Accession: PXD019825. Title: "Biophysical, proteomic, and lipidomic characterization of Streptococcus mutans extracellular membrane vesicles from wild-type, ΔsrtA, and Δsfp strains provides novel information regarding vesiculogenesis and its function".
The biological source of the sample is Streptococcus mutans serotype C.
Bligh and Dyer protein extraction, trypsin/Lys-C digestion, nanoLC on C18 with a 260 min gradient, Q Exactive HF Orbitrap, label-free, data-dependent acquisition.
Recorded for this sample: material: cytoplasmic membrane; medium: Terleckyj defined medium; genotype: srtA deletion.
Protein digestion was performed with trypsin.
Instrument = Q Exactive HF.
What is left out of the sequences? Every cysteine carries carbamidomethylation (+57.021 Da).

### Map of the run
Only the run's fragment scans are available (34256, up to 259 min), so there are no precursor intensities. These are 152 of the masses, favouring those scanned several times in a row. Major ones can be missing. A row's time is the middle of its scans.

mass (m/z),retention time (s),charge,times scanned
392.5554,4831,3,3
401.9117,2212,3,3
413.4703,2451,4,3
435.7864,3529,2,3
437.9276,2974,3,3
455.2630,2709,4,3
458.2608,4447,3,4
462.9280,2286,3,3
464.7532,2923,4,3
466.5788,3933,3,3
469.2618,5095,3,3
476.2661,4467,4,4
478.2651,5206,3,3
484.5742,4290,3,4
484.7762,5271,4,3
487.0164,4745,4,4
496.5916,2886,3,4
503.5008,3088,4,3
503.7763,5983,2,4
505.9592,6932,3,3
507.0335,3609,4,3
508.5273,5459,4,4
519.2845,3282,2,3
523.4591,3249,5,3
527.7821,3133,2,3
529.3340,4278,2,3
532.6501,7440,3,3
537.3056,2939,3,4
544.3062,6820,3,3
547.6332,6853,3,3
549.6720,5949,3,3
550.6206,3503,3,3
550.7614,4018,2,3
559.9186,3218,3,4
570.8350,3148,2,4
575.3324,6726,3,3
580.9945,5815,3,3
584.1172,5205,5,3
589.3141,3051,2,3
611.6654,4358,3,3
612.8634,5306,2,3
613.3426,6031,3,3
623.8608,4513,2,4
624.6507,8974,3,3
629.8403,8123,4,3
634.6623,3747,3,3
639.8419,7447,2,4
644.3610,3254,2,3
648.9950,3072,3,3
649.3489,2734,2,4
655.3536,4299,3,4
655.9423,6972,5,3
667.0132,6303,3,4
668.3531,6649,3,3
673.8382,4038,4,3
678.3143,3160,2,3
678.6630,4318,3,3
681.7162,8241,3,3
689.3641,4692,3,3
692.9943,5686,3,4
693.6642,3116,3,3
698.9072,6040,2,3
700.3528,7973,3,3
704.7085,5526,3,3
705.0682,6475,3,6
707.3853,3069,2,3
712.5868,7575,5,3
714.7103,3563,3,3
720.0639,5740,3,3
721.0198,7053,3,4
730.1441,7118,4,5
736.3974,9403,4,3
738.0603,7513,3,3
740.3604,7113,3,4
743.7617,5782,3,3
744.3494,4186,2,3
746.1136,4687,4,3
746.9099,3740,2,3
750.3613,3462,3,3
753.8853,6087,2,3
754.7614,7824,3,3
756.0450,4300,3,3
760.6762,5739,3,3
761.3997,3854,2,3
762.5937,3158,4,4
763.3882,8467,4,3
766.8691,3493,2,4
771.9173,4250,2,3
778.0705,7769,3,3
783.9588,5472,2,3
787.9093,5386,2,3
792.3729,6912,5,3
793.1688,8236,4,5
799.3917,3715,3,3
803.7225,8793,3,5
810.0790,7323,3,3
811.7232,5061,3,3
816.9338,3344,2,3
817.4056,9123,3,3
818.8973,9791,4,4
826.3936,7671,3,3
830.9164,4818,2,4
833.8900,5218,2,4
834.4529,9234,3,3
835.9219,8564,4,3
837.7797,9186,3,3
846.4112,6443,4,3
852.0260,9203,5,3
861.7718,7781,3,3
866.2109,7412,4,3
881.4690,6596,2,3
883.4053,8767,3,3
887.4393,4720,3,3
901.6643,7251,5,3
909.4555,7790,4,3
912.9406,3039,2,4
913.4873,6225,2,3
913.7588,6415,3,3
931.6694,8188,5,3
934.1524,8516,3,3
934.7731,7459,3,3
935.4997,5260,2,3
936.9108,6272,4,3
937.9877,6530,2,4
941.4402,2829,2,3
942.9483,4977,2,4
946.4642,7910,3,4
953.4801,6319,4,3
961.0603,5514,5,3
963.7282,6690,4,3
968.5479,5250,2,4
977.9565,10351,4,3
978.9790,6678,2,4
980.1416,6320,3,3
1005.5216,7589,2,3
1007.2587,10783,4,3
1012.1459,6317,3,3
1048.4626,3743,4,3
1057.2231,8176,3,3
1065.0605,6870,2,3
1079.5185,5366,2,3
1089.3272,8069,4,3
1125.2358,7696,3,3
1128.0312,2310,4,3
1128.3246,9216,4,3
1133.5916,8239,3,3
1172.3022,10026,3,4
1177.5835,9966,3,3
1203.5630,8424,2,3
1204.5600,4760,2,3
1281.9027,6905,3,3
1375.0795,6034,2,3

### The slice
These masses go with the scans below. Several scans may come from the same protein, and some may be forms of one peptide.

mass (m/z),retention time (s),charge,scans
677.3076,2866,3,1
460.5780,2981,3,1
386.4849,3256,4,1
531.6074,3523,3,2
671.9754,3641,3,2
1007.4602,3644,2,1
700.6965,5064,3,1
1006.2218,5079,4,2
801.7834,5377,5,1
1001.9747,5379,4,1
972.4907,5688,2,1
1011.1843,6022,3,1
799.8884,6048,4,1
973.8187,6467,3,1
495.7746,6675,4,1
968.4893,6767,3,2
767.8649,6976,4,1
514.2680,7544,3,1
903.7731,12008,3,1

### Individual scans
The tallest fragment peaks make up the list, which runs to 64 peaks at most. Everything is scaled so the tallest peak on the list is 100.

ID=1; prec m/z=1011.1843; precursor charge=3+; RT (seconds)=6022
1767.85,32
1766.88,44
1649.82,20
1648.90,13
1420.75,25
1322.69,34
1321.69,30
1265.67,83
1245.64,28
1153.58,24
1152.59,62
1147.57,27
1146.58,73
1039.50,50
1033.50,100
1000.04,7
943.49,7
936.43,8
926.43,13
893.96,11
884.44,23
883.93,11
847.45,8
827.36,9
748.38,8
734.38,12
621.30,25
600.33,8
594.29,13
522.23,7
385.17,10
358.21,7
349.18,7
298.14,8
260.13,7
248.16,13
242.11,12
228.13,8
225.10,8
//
Ion assignments:
248.16	y2 +TK
594.29	y5 +SMQ
936.43	y8 +NEV
1033.50	y9 +P
1146.58	y10 +L
1245.64	y11 +V
1766.88	y16
883.93	y16^2+
349.18	b3 +KGY
827.36	b7
926.43	b8 +V
1039.50	b9 +L
1152.59	b10 +L
1265.67	b11 +I
1649.82	b15
893.96	b16^2+ +H
943.49	b17^2+ +V
1000.04	b18^2+ +L
358.21	y3-18
225.10	internal-SH
298.14	internal-PAE
385.17	internal-PAES
522.23	internal-PAESH
621.30	internal-PAESHV
884.44	y16^2+ isotope
Suggested sequence: KGYTFDDVLLIPAESHVLPNEVSMQTK [near certain, 99%]
From: Inosine-5'-monophosphate dehydrogenase (guaB, A0AAX1K1D5)

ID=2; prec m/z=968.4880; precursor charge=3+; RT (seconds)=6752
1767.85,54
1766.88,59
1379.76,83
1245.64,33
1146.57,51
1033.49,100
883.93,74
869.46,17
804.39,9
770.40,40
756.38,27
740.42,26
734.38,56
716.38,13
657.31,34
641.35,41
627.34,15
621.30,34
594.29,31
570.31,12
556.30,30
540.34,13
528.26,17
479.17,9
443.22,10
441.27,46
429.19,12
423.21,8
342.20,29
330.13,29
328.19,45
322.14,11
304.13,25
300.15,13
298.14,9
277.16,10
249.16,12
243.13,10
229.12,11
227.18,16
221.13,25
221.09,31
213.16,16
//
Compared with scan 1, this peptide measures about 128.09 Da lighter. Recurring here: scan 1's y5, y9, y10, y11, y16 and y16^2+. Shifted by that mass: that scan's b3 to 221.09 (b2 here).
Ion assignments:
594.29	y5
1033.49	y9
1146.57	y10 +L
1245.64	y11 +V
1766.88	y16
883.93	y16^2+
221.09	b2 +GY
322.14	b3 +T
804.39	y7-18
304.13	b3-18
298.14	internal-PAE
328.19	internal-DVL
330.13	internal-DDV
441.27	internal-DVLL
479.17	internal-TFDD
621.30	internal-PAESHV
Suggested sequence: GYTFDDVLLIPAESHVLPNEVSMQTK [very likely, 90%]
From: Inosine-5'-monophosphate dehydrogenase (guaB, A0AAX1K1D5)

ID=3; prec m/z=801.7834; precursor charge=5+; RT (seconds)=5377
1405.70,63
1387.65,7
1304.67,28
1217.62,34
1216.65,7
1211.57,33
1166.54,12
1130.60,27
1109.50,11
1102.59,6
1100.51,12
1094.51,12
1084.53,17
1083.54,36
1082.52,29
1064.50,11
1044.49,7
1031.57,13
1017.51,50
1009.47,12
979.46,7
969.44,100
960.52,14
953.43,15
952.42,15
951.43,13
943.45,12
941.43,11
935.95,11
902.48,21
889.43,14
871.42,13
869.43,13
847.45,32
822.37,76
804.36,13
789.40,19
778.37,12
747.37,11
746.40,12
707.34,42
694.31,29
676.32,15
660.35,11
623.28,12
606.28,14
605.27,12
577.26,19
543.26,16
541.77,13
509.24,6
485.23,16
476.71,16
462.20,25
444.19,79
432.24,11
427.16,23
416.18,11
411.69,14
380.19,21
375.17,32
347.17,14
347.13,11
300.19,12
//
Ion assignments:
707.34	y6
778.37	y7 +A
380.19	b3 +ELH
509.24	b4 +E
623.28	b5 +N
694.31	b6 +A
822.37	b7 +Q
411.69	b7^2+
969.44	b8 +F
485.23	b8^2+
1082.52	b9 +I
541.77	b9^2+
1211.57	b10 +E
1009.47	y18-18^2+
605.27	b5-18
804.36	b7-18
951.43	b8-18
952.42	b8-17
476.71	b8-17^2+
347.17	internal-AQF
375.17	internal-PNY
416.18	internal-TNEA
462.20	internal-PNYS
953.43	b8-17 isotope
Suggested sequence: ELHENAQFIEMSGAGLIESHPHDVQITNEAPNYSVQ [very likely, 90%]
From: Inosine-5'-monophosphate dehydrogenase (guaB, A0AAX1K1D5)
Likely interfering peptide: AAYEAAVAANNAANAALTAENTAIK (3+, m/z 802.08): b6 577.26, b7 676.32, y7 746.40, y8 847.45, y10 1031.57, y12 1216.65

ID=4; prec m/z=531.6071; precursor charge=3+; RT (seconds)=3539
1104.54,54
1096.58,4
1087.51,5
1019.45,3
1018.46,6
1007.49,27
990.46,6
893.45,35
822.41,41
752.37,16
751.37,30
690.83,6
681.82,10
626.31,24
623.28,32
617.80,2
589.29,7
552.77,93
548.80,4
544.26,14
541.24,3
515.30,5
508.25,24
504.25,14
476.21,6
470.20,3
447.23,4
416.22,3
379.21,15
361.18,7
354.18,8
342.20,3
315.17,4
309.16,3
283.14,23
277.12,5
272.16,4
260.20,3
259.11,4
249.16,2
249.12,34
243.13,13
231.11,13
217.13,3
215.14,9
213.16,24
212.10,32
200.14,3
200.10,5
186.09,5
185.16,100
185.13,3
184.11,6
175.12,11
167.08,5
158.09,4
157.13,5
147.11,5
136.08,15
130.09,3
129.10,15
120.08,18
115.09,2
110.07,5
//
Ion assignments:
175.12	y1 +R
379.21	y3 +FG
508.25	y4 +E
623.28	y5 +D
751.37	y6 +K
822.41	y7 +A
893.45	y8 +A
447.23	y8^2+
1007.49	y9 +N
504.25	y9^2+
1104.54	y10 +P
552.77	y10^2+
626.31	y11^2+ +F
690.83	y12^2+ +E
213.16	b2 +VI
342.20	b3 +E
158.09	y1-17
990.46	y9-17
1087.51	y10-17
544.26	y10-17^2+
681.82	y12-18^2+
185.16	a2
184.11	internal-PN-28
186.09	internal-NA
200.14	internal-AK
212.10	internal-PN
215.14	internal-IE-28
243.13	internal-IE
249.12	internal-EF-28
259.11	internal-EF-18
277.12	internal-EF
283.14	internal-PNA
315.17	internal-AKD
354.18	internal-PNAA
120.08	Imm-F
Suggested sequence: VIEFPNAAKDEFGR [near certain, 99%]
From: Inosine-5'-monophosphate dehydrogenase (guaB, A0AAX1K1D5)

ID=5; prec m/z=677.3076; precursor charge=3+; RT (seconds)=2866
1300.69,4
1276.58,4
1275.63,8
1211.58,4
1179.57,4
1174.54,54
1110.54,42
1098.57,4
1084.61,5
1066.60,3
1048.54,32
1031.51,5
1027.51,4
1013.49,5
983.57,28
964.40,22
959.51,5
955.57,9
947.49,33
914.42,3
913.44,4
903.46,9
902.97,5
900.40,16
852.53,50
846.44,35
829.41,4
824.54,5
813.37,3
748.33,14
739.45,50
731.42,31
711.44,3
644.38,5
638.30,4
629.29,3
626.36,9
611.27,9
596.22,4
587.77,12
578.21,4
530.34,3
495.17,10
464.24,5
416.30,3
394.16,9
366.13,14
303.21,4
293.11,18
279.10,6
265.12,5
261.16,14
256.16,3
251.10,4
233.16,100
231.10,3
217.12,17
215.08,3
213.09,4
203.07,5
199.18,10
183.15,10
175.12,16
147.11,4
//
Ion assignments:
147.11	y1 +K
464.24	y4 +TSE
611.27	y5 +M[Oxidation]
748.33	y6 +H
964.40	y8 +SE
1174.54	y10 +PI
587.77	y10^2+
638.30	y11^2+ +T
261.16	b2 +FI
813.37	y7-64
1013.49	y9-64
1110.54	y10-64
629.29	y11-18^2+
233.16	a2
366.13	internal-SDY
394.16	internal-YET
495.17	internal-SDYE
Suggested sequence: FISDYETPISEHM[Oxidation]TSEK [near certain, 99%]
From: Inosine-5'-monophosphate dehydrogenase (guaB, A0AAX1K1D5)

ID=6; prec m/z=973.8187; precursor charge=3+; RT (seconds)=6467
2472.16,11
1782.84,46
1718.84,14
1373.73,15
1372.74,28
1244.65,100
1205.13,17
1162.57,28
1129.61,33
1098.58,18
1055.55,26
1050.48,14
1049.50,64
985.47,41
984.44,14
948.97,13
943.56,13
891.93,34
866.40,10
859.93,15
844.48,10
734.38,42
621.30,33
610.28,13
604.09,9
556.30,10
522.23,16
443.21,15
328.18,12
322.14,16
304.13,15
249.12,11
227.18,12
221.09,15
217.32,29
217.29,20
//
Relative to scan 2, the neutral mass is about 15.99 Da heavier. Shared peaks include scan 2's b2 and b3. Shifted by that mass, divided by the ion's charge: that scan's y5 to 610.28, y9 to 1049.50, y10 to 1162.57, y16 to 1782.84, y16^2+ to 891.93.
Ion assignments:
610.28	y5
1049.50	y9
1162.57	y10 +L
1782.84	y16
891.93	y16^2+
221.09	b2 +GY
322.14	b3 +T
304.13	b3-18
328.18	internal-DVL
443.21	internal-DDVL
522.23	internal-PAESH
Suggested sequence: GYTFDDVLLIPAESHVLPNEVSM[Oxidation]QTK [toss-up, 60%]
From: Inosine-5'-monophosphate dehydrogenase (guaB, A0AAX1K1D5), if the peptide is right

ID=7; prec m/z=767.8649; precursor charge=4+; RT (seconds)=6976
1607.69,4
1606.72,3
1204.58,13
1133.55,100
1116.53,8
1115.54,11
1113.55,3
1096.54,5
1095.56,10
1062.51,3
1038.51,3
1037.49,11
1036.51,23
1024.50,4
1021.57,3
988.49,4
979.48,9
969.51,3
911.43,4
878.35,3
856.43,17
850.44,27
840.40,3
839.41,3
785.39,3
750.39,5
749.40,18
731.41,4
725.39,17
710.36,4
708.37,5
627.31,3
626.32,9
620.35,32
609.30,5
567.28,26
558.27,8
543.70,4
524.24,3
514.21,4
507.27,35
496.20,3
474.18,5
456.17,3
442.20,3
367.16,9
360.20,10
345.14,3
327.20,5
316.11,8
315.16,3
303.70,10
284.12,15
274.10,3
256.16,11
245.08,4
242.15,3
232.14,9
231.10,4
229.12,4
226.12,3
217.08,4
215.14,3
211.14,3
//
Ion assignments:
232.14	y2 +GR
360.20	y3 +Q
507.27	y4 +F
620.35	y5 +I
850.44	y7 +TE
979.48	y8 +E
1036.51	y9 +G
1133.55	y10 +P
567.28	y10^2+
1204.58	y11 +A
1606.72	y15
256.16	b3 +ALA
327.20	b4 +A
626.32	b8
725.39	b9 +V
856.43	b10 +M
969.51	b11 +L
1113.55	b13 +GS
1115.54	y10-18
1116.53	y10-17
558.27	y10-18^2+
609.30	b8-17
708.37	b9-17
839.41	b10-17
1095.56	b13-18
1096.54	b13-17
217.08	internal-TD
226.12	internal-APG
231.10	internal-ET
245.08	internal-DE
274.10	internal-GTD
284.12	internal-PGE
316.11	internal-DEA
345.14	internal-AGTD
514.21	internal-PGETE
Suggested sequence: ALAAGGNAVMLGSMFAGTDEAPGETEIFQGR [near certain, 99%]
From: Inosine-5'-monophosphate dehydrogenase (guaB, A0AAX1K1D5)

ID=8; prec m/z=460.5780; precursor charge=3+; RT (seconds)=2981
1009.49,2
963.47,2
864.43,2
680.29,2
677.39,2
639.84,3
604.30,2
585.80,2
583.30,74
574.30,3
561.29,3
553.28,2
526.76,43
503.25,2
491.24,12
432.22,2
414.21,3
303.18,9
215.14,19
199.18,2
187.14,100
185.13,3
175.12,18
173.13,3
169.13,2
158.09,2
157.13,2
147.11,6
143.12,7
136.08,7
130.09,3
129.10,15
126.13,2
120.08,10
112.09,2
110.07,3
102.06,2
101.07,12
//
Ion assignments: nothing assigned
Suggested sequence: no peptide assigned

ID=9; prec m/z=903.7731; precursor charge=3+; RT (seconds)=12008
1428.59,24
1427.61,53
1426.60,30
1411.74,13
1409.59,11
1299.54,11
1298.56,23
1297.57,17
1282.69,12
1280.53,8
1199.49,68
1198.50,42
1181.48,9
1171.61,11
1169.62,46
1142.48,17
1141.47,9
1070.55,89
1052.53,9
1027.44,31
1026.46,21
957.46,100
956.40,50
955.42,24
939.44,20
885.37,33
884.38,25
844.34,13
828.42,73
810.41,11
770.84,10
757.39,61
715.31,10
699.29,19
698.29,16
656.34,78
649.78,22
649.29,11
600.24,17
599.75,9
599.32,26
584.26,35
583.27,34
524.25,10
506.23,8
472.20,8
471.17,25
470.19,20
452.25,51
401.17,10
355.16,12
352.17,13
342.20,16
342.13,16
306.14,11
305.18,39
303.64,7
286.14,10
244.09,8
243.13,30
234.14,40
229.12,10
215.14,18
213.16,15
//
Ion assignments:
234.14	y2 +SK
305.18	y3 +A
452.25	y4 +F
599.32	y5 +F
656.34	y6 +G
757.39	y7 +T
828.42	y8 +A
957.46	y9 +E
1070.55	y10 +L
1169.62	y11 +V
1282.69	y12 +I
1411.74	y13 +E
342.13	b3 +DPE
470.19	b4 +Q
583.27	b5 +I
698.29	b6 +D
884.38	b7 +W
955.42	b8 +A
1026.46	b9 +A
1141.47	b10 +D
1198.50	b11 +G
1297.57	b12 +V
1426.60	b13 +E
810.41	y8-18
939.44	y9-18
1052.53	y10-18
1181.48	b11-17
1280.53	b12-17
1409.59	b13-17
213.16	internal-IV
215.14	internal-EI-28
229.12	internal-ID
243.13	internal-EI
244.09	internal-ADG
286.14	internal-GVE
306.14	internal-TGF
342.20	internal-VEI
352.17	internal-GFF
355.16	internal-PEQ
401.17	internal-DGVE
1142.48	b10 isotope
1427.61	b13 isotope
Suggested sequence: DPEQIDWAADGVEIVLEATGFFASK picked at isotope +1 [very likely, 90%]
From: Glyceraldehyde-3-phosphate dehydrogenase (gapC, Q8DVV3)

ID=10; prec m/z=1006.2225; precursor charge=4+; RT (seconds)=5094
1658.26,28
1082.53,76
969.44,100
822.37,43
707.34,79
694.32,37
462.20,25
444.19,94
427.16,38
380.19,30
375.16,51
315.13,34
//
Ion assignments:
707.34	y6
380.19	b3 +ELH
694.32	b6 +ENA
822.37	b7 +Q
969.44	b8 +F
1082.53	b9 +I
315.13	internal-ENA
375.16	internal-PNY
462.20	internal-PNYS
Suggested sequence: ELHENAQFIEM[Oxidation]SGAGLIESHPHDVQITNEAPNYSVQ picked at isotope +1 [long shot, 35%]; else ELHENAQFIEM[Oxidation]SGAGLIESHPHDVQITN[Deamidated]EAPNYSVQ [long shot, 20%]; else ELHENAQFIEM[Oxidation]SGAGLIESHPHDVQ[Deamidated]ITNEAPNYSVQ [long shot, 5%]
From: Inosine-5'-monophosphate dehydrogenase (guaB, A0AAX1K1D5), if the peptide is right

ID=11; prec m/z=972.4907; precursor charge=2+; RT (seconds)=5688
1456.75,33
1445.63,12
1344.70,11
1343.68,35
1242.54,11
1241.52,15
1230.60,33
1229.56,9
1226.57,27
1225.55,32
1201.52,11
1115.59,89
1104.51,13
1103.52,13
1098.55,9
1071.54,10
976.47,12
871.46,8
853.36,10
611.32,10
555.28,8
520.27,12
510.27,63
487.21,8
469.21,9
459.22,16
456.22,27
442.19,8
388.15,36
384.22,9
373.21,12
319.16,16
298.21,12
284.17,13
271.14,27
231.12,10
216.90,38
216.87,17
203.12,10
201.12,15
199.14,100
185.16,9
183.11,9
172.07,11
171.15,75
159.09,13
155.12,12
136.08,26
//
Ion assignments:
284.17	y2 +HK
510.27	y4 +PE
611.32	y5 +T
871.46	y7 +FL
1115.59	y9 +PF
1230.60	y10 +D
1343.68	y11 +I
388.15	b4
487.21	b5 +V
1098.55	y9-17
469.21	b5-18
459.22	a5
271.14	internal-NGV
384.22	internal-NGVI
Suggested sequence: SENGVIIDPFFLTPEHK picked at isotope +1 [very likely, 90%]
From: Inosine-5'-monophosphate dehydrogenase (guaB, A0AAX1K1D5)

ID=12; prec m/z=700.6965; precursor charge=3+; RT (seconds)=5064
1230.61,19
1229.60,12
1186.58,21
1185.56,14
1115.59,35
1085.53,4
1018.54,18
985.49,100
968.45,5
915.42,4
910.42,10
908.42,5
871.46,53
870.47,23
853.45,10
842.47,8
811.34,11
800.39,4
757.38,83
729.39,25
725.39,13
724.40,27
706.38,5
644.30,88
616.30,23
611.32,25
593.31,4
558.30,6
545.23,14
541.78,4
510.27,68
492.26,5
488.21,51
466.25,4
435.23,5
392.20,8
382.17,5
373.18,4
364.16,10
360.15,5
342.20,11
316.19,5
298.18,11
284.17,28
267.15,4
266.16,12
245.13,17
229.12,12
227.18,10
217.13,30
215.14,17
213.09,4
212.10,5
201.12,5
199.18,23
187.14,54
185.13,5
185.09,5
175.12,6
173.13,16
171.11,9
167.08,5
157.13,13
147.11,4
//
Ion assignments:
147.11	y1 +K
284.17	y2 +H
510.27	y4 +PE
611.32	y5 +T
724.40	y6 +L
871.46	y7 +F
1018.54	y8 +F
1115.59	y9 +P
558.30	y9^2+
1230.61	y10 +D
373.18	b3 +RSE
488.21	b4 +N[Deamidated]
545.23	b5 +G
644.30	b6 +V
757.38	b7 +I
870.47	b8 +I
985.49	b9 +D
541.78	b10^2+ +P
1229.60	b11 +F
266.16	y2-18
267.15	y2-17
492.26	y4-18
593.31	y5-18
706.38	y6-18
853.45	b8-17
616.30	a6
729.39	a7
842.47	a8
185.09	internal-DP-28
187.14	internal-LT-28
199.18	internal-II-28
201.12	internal-ID-28
213.09	internal-DP
215.14	internal-LT
217.13	internal-PF-28
227.18	internal-II
229.12	internal-ID
245.13	internal-PF
342.20	internal-IID
360.15	internal-DPF
364.16	internal-PEH
392.20	internal-PFF
Suggested sequence: RSEN[Deamidated]GVIIDPFFLTPEHK [very likely, 90%]
From: Inosine-5'-monophosphate dehydrogenase (guaB, A0AAX1K1D5)

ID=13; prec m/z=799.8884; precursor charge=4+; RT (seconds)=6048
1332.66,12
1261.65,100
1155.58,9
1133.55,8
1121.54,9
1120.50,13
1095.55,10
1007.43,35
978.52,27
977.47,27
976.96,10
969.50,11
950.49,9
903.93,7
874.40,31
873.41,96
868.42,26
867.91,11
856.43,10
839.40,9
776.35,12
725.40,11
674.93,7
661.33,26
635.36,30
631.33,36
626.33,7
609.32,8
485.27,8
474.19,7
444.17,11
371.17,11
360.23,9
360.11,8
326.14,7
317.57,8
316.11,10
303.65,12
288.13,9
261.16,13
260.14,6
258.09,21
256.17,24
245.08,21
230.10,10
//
Relative to scan 7, the neutral mass is about 128.09 Da heavier. Shared peaks include that scan's b3, b8, b9 and b10. Moved by the same mass, divided by the ion's charge: that scan's y2 to 360.23 (y3 here), y4 to 635.36 (y5 here), y7 to 978.52 (y8 here), y10 to 1261.65 (y11 here), y10^2+ to 631.33 (y11^2+ here).
Ion assignments:
360.23	y3 +GRK
635.36	y5 +FQ
978.52	y8 +TEI
1261.65	y11 +PGE
631.33	y11^2+
839.40	y15^2+
867.91	y16^2+ +G
976.96	y18^2+ +FA
256.17	b3 +ALA
626.33	b8
725.40	b9 +V
856.43	b10 +M
1095.55	b13-18
316.11	internal-DEA
Suggested sequence: ALAAGGNAVMLGSMFAGTDEAPGETEIFQGRK [very likely, 90%]
From: Inosine-5'-monophosphate dehydrogenase (guaB, A0AAX1K1D5)

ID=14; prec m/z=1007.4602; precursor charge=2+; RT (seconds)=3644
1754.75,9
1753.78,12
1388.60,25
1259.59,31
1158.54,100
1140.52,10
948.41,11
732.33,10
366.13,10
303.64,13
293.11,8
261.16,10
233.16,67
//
Against scan 5, this peptide measures about 16.00 Da lighter. The peaks in common include scan 5's b2. Moved by the same mass: that scan's y6 to 732.33, y8 to 948.41, y10 to 1158.54.
Ion assignments:
732.33	y6
948.41	y8 +SE
1158.54	y10 +PI
1259.59	y11 +T
1753.78	y15
261.16	b2 +FI
1140.52	y10-18
233.16	a2
293.11	internal-YE
366.13	internal-SDY
Suggested sequence: FISDYETPISEHMTSEK [very likely, 90%]
From: Inosine-5'-monophosphate dehydrogenase (guaB, A0AAX1K1D5)

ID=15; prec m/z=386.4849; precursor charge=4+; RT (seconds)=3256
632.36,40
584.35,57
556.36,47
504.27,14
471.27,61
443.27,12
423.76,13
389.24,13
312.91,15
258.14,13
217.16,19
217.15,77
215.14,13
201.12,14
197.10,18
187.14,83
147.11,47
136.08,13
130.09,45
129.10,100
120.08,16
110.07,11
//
Ion assignments:
147.11	y1 +K
389.24	y3 +IE
504.27	y4 +D
632.36	y5 +K
423.76	y7^2+ +TI
471.27	b5
584.35	b6 +L
129.10	y1-18
130.09	y1-17
258.14	y2-18
197.10	b2-17
443.27	a5
556.36	a6
201.12	internal-LS
Suggested sequence: GRLSGLITIKDIEK [near certain, 99%]
From: Inosine-5'-monophosphate dehydrogenase (guaB, A0AAX1K1D5)

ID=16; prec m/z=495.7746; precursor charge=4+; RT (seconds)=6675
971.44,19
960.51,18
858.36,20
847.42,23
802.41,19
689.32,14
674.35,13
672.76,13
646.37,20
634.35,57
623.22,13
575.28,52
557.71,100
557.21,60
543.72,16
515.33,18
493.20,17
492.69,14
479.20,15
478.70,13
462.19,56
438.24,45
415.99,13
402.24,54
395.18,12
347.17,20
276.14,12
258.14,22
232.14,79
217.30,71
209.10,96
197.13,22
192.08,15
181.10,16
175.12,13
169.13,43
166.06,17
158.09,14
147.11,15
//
Ion assignments:
175.12	y1 +R
402.24	y4 +GGI
515.33	y5 +L
646.37	y6 +M
847.42	b9
960.51	b10 +I
158.09	y1-17
Suggested sequence: VAYKGAAADIVFQMLGGIR [very likely, 90%]
From: Inosine-5'-monophosphate dehydrogenase (guaB, A0AAX1K1D5)
Likely interfering peptide: AHPDVMHMFLQVLDDGR (4+, m/z 495.99): b2 209.10, y2 232.14, y3 347.17, y4 462.19, y5 575.28, y7 802.41

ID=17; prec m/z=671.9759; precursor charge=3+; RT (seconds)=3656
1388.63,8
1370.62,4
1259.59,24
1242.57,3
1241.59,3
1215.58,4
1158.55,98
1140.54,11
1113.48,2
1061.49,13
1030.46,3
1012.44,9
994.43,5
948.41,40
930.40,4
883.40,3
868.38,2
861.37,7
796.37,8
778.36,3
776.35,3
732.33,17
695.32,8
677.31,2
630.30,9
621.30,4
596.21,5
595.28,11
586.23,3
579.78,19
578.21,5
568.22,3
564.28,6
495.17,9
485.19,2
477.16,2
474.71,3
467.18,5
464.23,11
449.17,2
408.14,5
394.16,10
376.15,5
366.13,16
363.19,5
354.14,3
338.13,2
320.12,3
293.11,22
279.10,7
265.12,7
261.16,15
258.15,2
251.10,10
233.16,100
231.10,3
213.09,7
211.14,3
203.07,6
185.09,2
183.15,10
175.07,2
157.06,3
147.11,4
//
The same neutral mass as scan 14, in a different charge state and at about the same time. The peaks in common include scan 14's b2, y6, y8, y10 and y11.
Ion assignments:
147.11	y1 +K
363.19	y3 +SE
464.23	y4 +T
595.28	y5 +M
732.33	y6 +H
861.37	y7 +E
948.41	y8 +S
474.71	y8^2+
1061.49	y9 +I
1158.55	y10 +P
579.78	y10^2+
1259.59	y11 +T
630.30	y11^2+
1388.63	y12 +E
776.35	y13^2+ +Y
261.16	b2 +FI
258.15	y2-18
930.40	y8-18
1140.54	y10-18
1241.59	y11-18
1242.57	y11-17
621.30	y11-18^2+
1370.62	y12-18
868.38	y15-18^2+
233.16	a2
175.07	internal-SD-28
183.15	internal-PI-28
203.07	internal-SD
211.14	internal-PI
213.09	internal-ET-18
231.10	internal-ET
251.10	internal-DY-28
265.12	internal-YE-28
279.10	internal-DY
293.11	internal-YE
354.14	internal-SEH
366.13	internal-SDY
376.15	internal-YET-18
394.16	internal-YET
408.14	internal-DYE
449.17	internal-MTSE
485.19	internal-SEHM
495.17	internal-SDYE
564.28	internal-PISEH
695.32	internal-PISEHM
Suggested sequence: FISDYETPISEHMTSEK [near certain, 99%]
From: Inosine-5'-monophosphate dehydrogenase (guaB, A0AAX1K1D5)

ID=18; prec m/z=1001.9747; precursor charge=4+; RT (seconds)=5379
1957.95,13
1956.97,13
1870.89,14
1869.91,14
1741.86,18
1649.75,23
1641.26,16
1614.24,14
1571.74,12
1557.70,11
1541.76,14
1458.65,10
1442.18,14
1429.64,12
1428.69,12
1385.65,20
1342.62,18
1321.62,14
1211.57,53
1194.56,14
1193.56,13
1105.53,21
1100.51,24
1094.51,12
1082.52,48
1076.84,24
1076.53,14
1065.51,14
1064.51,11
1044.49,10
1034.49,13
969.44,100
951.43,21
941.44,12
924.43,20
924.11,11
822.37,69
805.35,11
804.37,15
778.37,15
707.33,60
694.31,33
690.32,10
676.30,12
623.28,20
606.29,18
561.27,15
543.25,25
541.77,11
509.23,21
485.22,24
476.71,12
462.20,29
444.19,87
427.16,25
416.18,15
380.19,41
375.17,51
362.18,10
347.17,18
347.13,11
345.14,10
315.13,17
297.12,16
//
Same neutral mass as scan 3, in a different charge state and at about the same time. Recurring here: scan 3's b7, b8, b8^2+, b9, b9^2+, b10, y6 and y7.
Ion assignments:
707.33	y6
778.37	y7 +A
380.19	b3 +ELH
509.23	b4 +E
623.28	b5 +N
694.31	b6 +A
822.37	b7 +Q
969.44	b8 +F
485.22	b8^2+
1082.52	b9 +I
541.77	b9^2+
1211.57	b10 +E
606.29	b10^2+
1342.62	b11 +M
1429.64	b12 +S
1557.70	b14 +GA
1321.62	b24^2+
1385.65	b25^2+ +Q
924.11	b25^3+
1442.18	b26^2+ +I
1614.24	b29^2+ +TNE
1649.75	b30^2+ +A
362.18	b3-18
676.30	b6-18
804.37	b7-18
805.35	b7-17
951.43	b8-18
476.71	b8-17^2+
1064.51	b9-18
1065.51	b9-17
1193.56	b10-18
1194.56	b10-17
1641.26	b30-17^2+
941.44	a8
297.12	internal-ENA-18
315.13	internal-ENA
345.14	internal-TNE
375.17	internal-PNY
416.18	internal-TNEA
462.20	internal-PNYS
561.27	internal-PNYSV
Suggested sequence: ELHENAQFIEMSGAGLIESHPHDVQITNEAPNYSVQ [very likely, 90%]
From: Inosine-5'-monophosphate dehydrogenase (guaB, A0AAX1K1D5)

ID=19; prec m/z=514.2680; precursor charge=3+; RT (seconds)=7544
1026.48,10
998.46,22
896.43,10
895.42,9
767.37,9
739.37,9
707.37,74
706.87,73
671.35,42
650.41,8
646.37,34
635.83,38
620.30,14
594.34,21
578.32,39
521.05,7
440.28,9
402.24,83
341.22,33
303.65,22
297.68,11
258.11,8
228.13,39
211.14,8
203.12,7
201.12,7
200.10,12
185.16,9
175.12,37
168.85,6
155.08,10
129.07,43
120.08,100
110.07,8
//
Against scan 16, this peptide measures about 439.29 Da lighter. Recurring here: that scan's y1, y4 and y6.
Ion assignments:
175.12	y1 +R
402.24	y4 +GGI
646.37	y6 +ML
635.83	y11^2+
671.35	y12^2+ +A
706.87	y13^2+ +A
129.07	b2 +GA
200.10	b3 +A
620.30	b7
767.37	b8 +F
895.42	b9 +Q
228.13	internal-LGG
341.22	internal-LGGI
120.08	Imm-F
707.37	y13^2+ isotope
896.43	b9 isotope
Suggested sequence: GAAADIVFQMLGGIR, carrying a sodium ion in place of a proton (+21.982 Da) at an undetermined site [very likely, 90%]
From: Inosine-5'-monophosphate dehydrogenase (guaB, A0AAX1K1D5)

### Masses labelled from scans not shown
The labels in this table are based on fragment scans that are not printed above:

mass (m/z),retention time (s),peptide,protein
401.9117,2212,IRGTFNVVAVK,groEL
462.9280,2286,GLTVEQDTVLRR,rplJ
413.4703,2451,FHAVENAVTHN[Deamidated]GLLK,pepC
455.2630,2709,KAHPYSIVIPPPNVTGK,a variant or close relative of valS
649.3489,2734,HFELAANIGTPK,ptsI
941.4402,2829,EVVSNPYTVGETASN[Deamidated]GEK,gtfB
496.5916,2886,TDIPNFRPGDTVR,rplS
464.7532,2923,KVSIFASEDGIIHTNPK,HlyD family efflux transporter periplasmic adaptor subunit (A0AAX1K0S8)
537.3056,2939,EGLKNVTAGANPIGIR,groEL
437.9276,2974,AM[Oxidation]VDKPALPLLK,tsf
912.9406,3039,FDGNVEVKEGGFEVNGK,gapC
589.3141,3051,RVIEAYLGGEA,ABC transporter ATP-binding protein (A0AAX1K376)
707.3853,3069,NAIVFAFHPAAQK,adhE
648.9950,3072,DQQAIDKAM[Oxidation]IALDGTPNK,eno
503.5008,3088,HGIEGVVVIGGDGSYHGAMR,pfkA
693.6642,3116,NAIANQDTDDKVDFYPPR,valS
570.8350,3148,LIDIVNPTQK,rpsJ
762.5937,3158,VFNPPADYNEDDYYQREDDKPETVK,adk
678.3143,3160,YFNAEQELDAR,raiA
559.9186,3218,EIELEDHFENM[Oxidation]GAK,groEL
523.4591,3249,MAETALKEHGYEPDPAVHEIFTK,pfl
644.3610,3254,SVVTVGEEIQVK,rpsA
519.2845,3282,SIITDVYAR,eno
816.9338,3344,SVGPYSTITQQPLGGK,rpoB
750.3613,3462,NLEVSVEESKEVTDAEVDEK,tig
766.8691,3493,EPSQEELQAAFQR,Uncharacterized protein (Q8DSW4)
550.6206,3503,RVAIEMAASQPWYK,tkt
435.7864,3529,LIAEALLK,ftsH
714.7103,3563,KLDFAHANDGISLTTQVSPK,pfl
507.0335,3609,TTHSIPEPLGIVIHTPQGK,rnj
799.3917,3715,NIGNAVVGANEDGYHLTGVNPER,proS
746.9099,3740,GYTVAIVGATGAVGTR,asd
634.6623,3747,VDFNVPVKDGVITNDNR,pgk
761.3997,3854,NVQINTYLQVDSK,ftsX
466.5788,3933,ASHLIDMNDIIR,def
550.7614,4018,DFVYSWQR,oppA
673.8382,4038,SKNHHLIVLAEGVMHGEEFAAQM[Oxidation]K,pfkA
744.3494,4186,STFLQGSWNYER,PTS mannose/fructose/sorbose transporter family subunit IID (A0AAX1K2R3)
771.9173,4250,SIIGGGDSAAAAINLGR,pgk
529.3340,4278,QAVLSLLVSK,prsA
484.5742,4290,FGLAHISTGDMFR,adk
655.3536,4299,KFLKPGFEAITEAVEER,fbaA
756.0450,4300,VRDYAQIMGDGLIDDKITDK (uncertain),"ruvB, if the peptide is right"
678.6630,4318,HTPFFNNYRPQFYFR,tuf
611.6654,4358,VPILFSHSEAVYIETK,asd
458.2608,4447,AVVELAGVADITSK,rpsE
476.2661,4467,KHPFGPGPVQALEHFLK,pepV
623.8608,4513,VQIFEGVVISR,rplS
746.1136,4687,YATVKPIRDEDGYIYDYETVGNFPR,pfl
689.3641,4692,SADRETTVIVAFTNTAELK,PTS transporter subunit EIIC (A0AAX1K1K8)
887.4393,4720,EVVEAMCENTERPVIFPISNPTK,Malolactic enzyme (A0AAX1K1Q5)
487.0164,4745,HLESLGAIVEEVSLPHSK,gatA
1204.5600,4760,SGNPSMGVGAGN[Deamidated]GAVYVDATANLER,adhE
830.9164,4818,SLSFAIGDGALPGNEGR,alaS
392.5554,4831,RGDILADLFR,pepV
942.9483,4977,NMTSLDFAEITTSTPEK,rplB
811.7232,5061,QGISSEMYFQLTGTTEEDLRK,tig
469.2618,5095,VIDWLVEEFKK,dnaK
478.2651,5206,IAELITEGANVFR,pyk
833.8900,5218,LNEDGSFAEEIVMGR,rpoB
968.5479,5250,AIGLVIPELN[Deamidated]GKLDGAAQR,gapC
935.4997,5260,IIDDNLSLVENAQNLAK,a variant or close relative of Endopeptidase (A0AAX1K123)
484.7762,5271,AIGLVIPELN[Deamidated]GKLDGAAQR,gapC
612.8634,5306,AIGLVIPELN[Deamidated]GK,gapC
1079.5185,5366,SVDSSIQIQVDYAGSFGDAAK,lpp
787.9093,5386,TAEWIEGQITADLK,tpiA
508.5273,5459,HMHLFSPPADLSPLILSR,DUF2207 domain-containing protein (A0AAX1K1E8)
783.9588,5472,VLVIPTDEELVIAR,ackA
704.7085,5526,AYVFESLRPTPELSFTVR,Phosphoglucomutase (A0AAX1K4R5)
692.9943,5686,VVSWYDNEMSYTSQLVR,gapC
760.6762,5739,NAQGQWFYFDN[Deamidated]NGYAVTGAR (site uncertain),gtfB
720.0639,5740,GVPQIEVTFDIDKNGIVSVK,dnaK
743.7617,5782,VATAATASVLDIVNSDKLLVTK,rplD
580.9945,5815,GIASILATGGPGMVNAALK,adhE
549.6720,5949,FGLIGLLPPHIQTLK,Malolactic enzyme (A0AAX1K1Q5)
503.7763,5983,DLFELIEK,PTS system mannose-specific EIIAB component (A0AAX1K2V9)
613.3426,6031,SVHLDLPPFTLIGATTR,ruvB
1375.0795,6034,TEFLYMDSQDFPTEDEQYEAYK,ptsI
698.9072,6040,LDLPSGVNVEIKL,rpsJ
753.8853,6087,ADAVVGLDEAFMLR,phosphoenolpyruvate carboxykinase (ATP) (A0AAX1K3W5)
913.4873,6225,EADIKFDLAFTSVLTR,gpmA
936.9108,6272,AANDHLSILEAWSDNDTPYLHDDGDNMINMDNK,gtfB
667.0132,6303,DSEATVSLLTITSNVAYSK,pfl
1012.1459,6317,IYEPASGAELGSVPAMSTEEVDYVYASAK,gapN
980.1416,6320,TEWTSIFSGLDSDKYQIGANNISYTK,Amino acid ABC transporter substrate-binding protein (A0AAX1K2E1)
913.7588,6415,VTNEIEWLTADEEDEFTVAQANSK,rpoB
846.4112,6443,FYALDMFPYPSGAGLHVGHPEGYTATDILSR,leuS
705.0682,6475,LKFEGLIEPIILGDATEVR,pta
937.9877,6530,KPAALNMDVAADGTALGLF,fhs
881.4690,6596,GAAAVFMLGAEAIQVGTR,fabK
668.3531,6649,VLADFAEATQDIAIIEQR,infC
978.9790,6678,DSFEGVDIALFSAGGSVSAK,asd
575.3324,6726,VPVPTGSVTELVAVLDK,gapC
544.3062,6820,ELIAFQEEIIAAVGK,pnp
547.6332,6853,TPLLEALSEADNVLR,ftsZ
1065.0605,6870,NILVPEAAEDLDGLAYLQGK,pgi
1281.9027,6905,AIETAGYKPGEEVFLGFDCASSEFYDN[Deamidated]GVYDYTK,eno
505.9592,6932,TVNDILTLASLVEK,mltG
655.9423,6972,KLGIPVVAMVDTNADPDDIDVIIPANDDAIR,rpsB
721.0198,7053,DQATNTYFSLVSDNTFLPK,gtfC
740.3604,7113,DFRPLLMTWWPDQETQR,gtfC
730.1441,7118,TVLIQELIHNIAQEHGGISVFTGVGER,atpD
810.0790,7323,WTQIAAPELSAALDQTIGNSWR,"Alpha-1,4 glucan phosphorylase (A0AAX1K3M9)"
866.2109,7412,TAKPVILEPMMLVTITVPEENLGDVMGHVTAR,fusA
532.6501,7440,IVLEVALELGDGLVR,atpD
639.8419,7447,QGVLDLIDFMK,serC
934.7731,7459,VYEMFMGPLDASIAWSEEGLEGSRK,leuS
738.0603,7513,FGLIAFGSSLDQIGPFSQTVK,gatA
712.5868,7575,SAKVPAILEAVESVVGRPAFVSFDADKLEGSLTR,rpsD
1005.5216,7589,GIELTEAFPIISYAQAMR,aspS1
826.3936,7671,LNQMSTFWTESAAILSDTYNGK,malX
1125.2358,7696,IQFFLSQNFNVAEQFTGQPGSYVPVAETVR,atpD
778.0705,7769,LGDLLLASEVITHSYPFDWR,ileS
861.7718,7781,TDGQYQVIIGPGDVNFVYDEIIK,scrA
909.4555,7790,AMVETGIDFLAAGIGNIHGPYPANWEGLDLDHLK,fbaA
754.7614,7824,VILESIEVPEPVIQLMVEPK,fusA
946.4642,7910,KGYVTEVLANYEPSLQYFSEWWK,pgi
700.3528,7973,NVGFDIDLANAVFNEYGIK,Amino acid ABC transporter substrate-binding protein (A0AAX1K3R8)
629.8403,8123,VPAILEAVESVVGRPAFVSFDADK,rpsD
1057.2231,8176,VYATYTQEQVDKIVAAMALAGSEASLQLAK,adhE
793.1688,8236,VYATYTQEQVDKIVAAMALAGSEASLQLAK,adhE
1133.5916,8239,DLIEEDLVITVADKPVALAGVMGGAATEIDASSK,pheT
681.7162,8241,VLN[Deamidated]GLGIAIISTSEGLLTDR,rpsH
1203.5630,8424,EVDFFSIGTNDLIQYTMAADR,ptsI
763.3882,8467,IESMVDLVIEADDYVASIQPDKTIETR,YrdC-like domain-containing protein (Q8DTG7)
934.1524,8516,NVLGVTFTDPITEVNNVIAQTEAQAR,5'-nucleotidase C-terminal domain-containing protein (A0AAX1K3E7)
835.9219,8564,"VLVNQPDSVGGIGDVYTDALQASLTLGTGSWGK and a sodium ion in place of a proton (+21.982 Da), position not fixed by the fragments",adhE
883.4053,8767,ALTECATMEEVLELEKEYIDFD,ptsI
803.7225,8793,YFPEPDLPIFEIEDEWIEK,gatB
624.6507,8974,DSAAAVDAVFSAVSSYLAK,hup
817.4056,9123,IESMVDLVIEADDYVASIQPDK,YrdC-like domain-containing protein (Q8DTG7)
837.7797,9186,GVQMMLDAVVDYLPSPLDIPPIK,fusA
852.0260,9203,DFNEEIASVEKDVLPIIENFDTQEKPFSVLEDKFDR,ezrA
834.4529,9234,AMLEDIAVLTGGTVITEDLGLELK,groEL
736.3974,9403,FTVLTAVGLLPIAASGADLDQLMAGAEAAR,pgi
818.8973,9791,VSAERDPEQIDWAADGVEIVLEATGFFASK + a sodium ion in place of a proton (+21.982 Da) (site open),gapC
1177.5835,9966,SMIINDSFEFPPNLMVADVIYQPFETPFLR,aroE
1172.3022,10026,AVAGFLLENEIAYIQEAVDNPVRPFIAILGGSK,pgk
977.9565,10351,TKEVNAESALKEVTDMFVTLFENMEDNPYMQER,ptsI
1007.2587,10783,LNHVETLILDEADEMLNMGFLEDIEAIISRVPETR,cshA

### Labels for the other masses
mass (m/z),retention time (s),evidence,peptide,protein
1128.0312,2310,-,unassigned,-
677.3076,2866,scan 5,FISDYETPISEHM[Oxidation]TSEK,guaB
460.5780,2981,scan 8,unassigned,-
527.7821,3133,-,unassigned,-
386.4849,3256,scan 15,GRLSGLITIKDIEK,guaB
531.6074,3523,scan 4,VIEFPNAAKDEFGR,guaB
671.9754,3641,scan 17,FISDYETPISEHMTSEK,guaB
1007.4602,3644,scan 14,FISDYETPISEHMTSEK,guaB
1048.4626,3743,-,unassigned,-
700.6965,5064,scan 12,RSEN[Deamidated]GVIIDPFFLTPEHK,guaB
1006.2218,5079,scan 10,ELHENAQFIEM[Oxidation]SGAGLIESHPHDVQITNEAPNYSVQ picked at isotope +1 (only a guess),"guaB, if the peptide is right"
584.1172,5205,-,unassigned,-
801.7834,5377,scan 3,ELHENAQFIEMSGAGLIESHPHDVQITNEAPNYSVQ,guaB
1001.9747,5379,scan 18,ELHENAQFIEMSGAGLIESHPHDVQITNEAPNYSVQ,guaB
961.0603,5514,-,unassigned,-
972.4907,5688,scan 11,SENGVIIDPFFLTPEHK picked at isotope +1,guaB
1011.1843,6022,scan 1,KGYTFDDVLLIPAESHVLPNEVSMQTK,guaB
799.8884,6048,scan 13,ALAAGGNAVMLGSMFAGTDEAPGETEIFQGRK,guaB
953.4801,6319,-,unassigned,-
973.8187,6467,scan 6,GYTFDDVLLIPAESHVLPNEVSM[Oxidation]QTK (uncertain),"guaB, if the peptide is right"
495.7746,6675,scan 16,VAYKGAAADIVFQMLGGIR,guaB
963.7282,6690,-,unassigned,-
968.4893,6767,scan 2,GYTFDDVLLIPAESHVLPNEVSMQTK,guaB
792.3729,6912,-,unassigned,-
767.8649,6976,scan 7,ALAAGGNAVMLGSMFAGTDEAPGETEIFQGR,guaB
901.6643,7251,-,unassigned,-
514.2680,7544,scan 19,GAAADIVFQMLGGIR + a sodium ion in place of a proton (+21.982 Da) (site open),guaB
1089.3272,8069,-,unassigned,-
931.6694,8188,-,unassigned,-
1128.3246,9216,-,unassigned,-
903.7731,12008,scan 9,DPEQIDWAADGVEIVLEATGFFASK picked at isotope +1,gapC

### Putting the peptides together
- Scans 1, 2, 3, 4, 5, 7, 11, 12, 13, 14, 15, 16, 17, 18 and 19: 12 peptides of Inosine-5'-monophosphate dehydrogenase (guaB, A0AAX1K1D5). These scans cover residues 11-37, 92-109, 147-163, 195-222, 355-386, 427-445 and 458-493 of its 493 residues. Scans 6 and 10 may belong here too.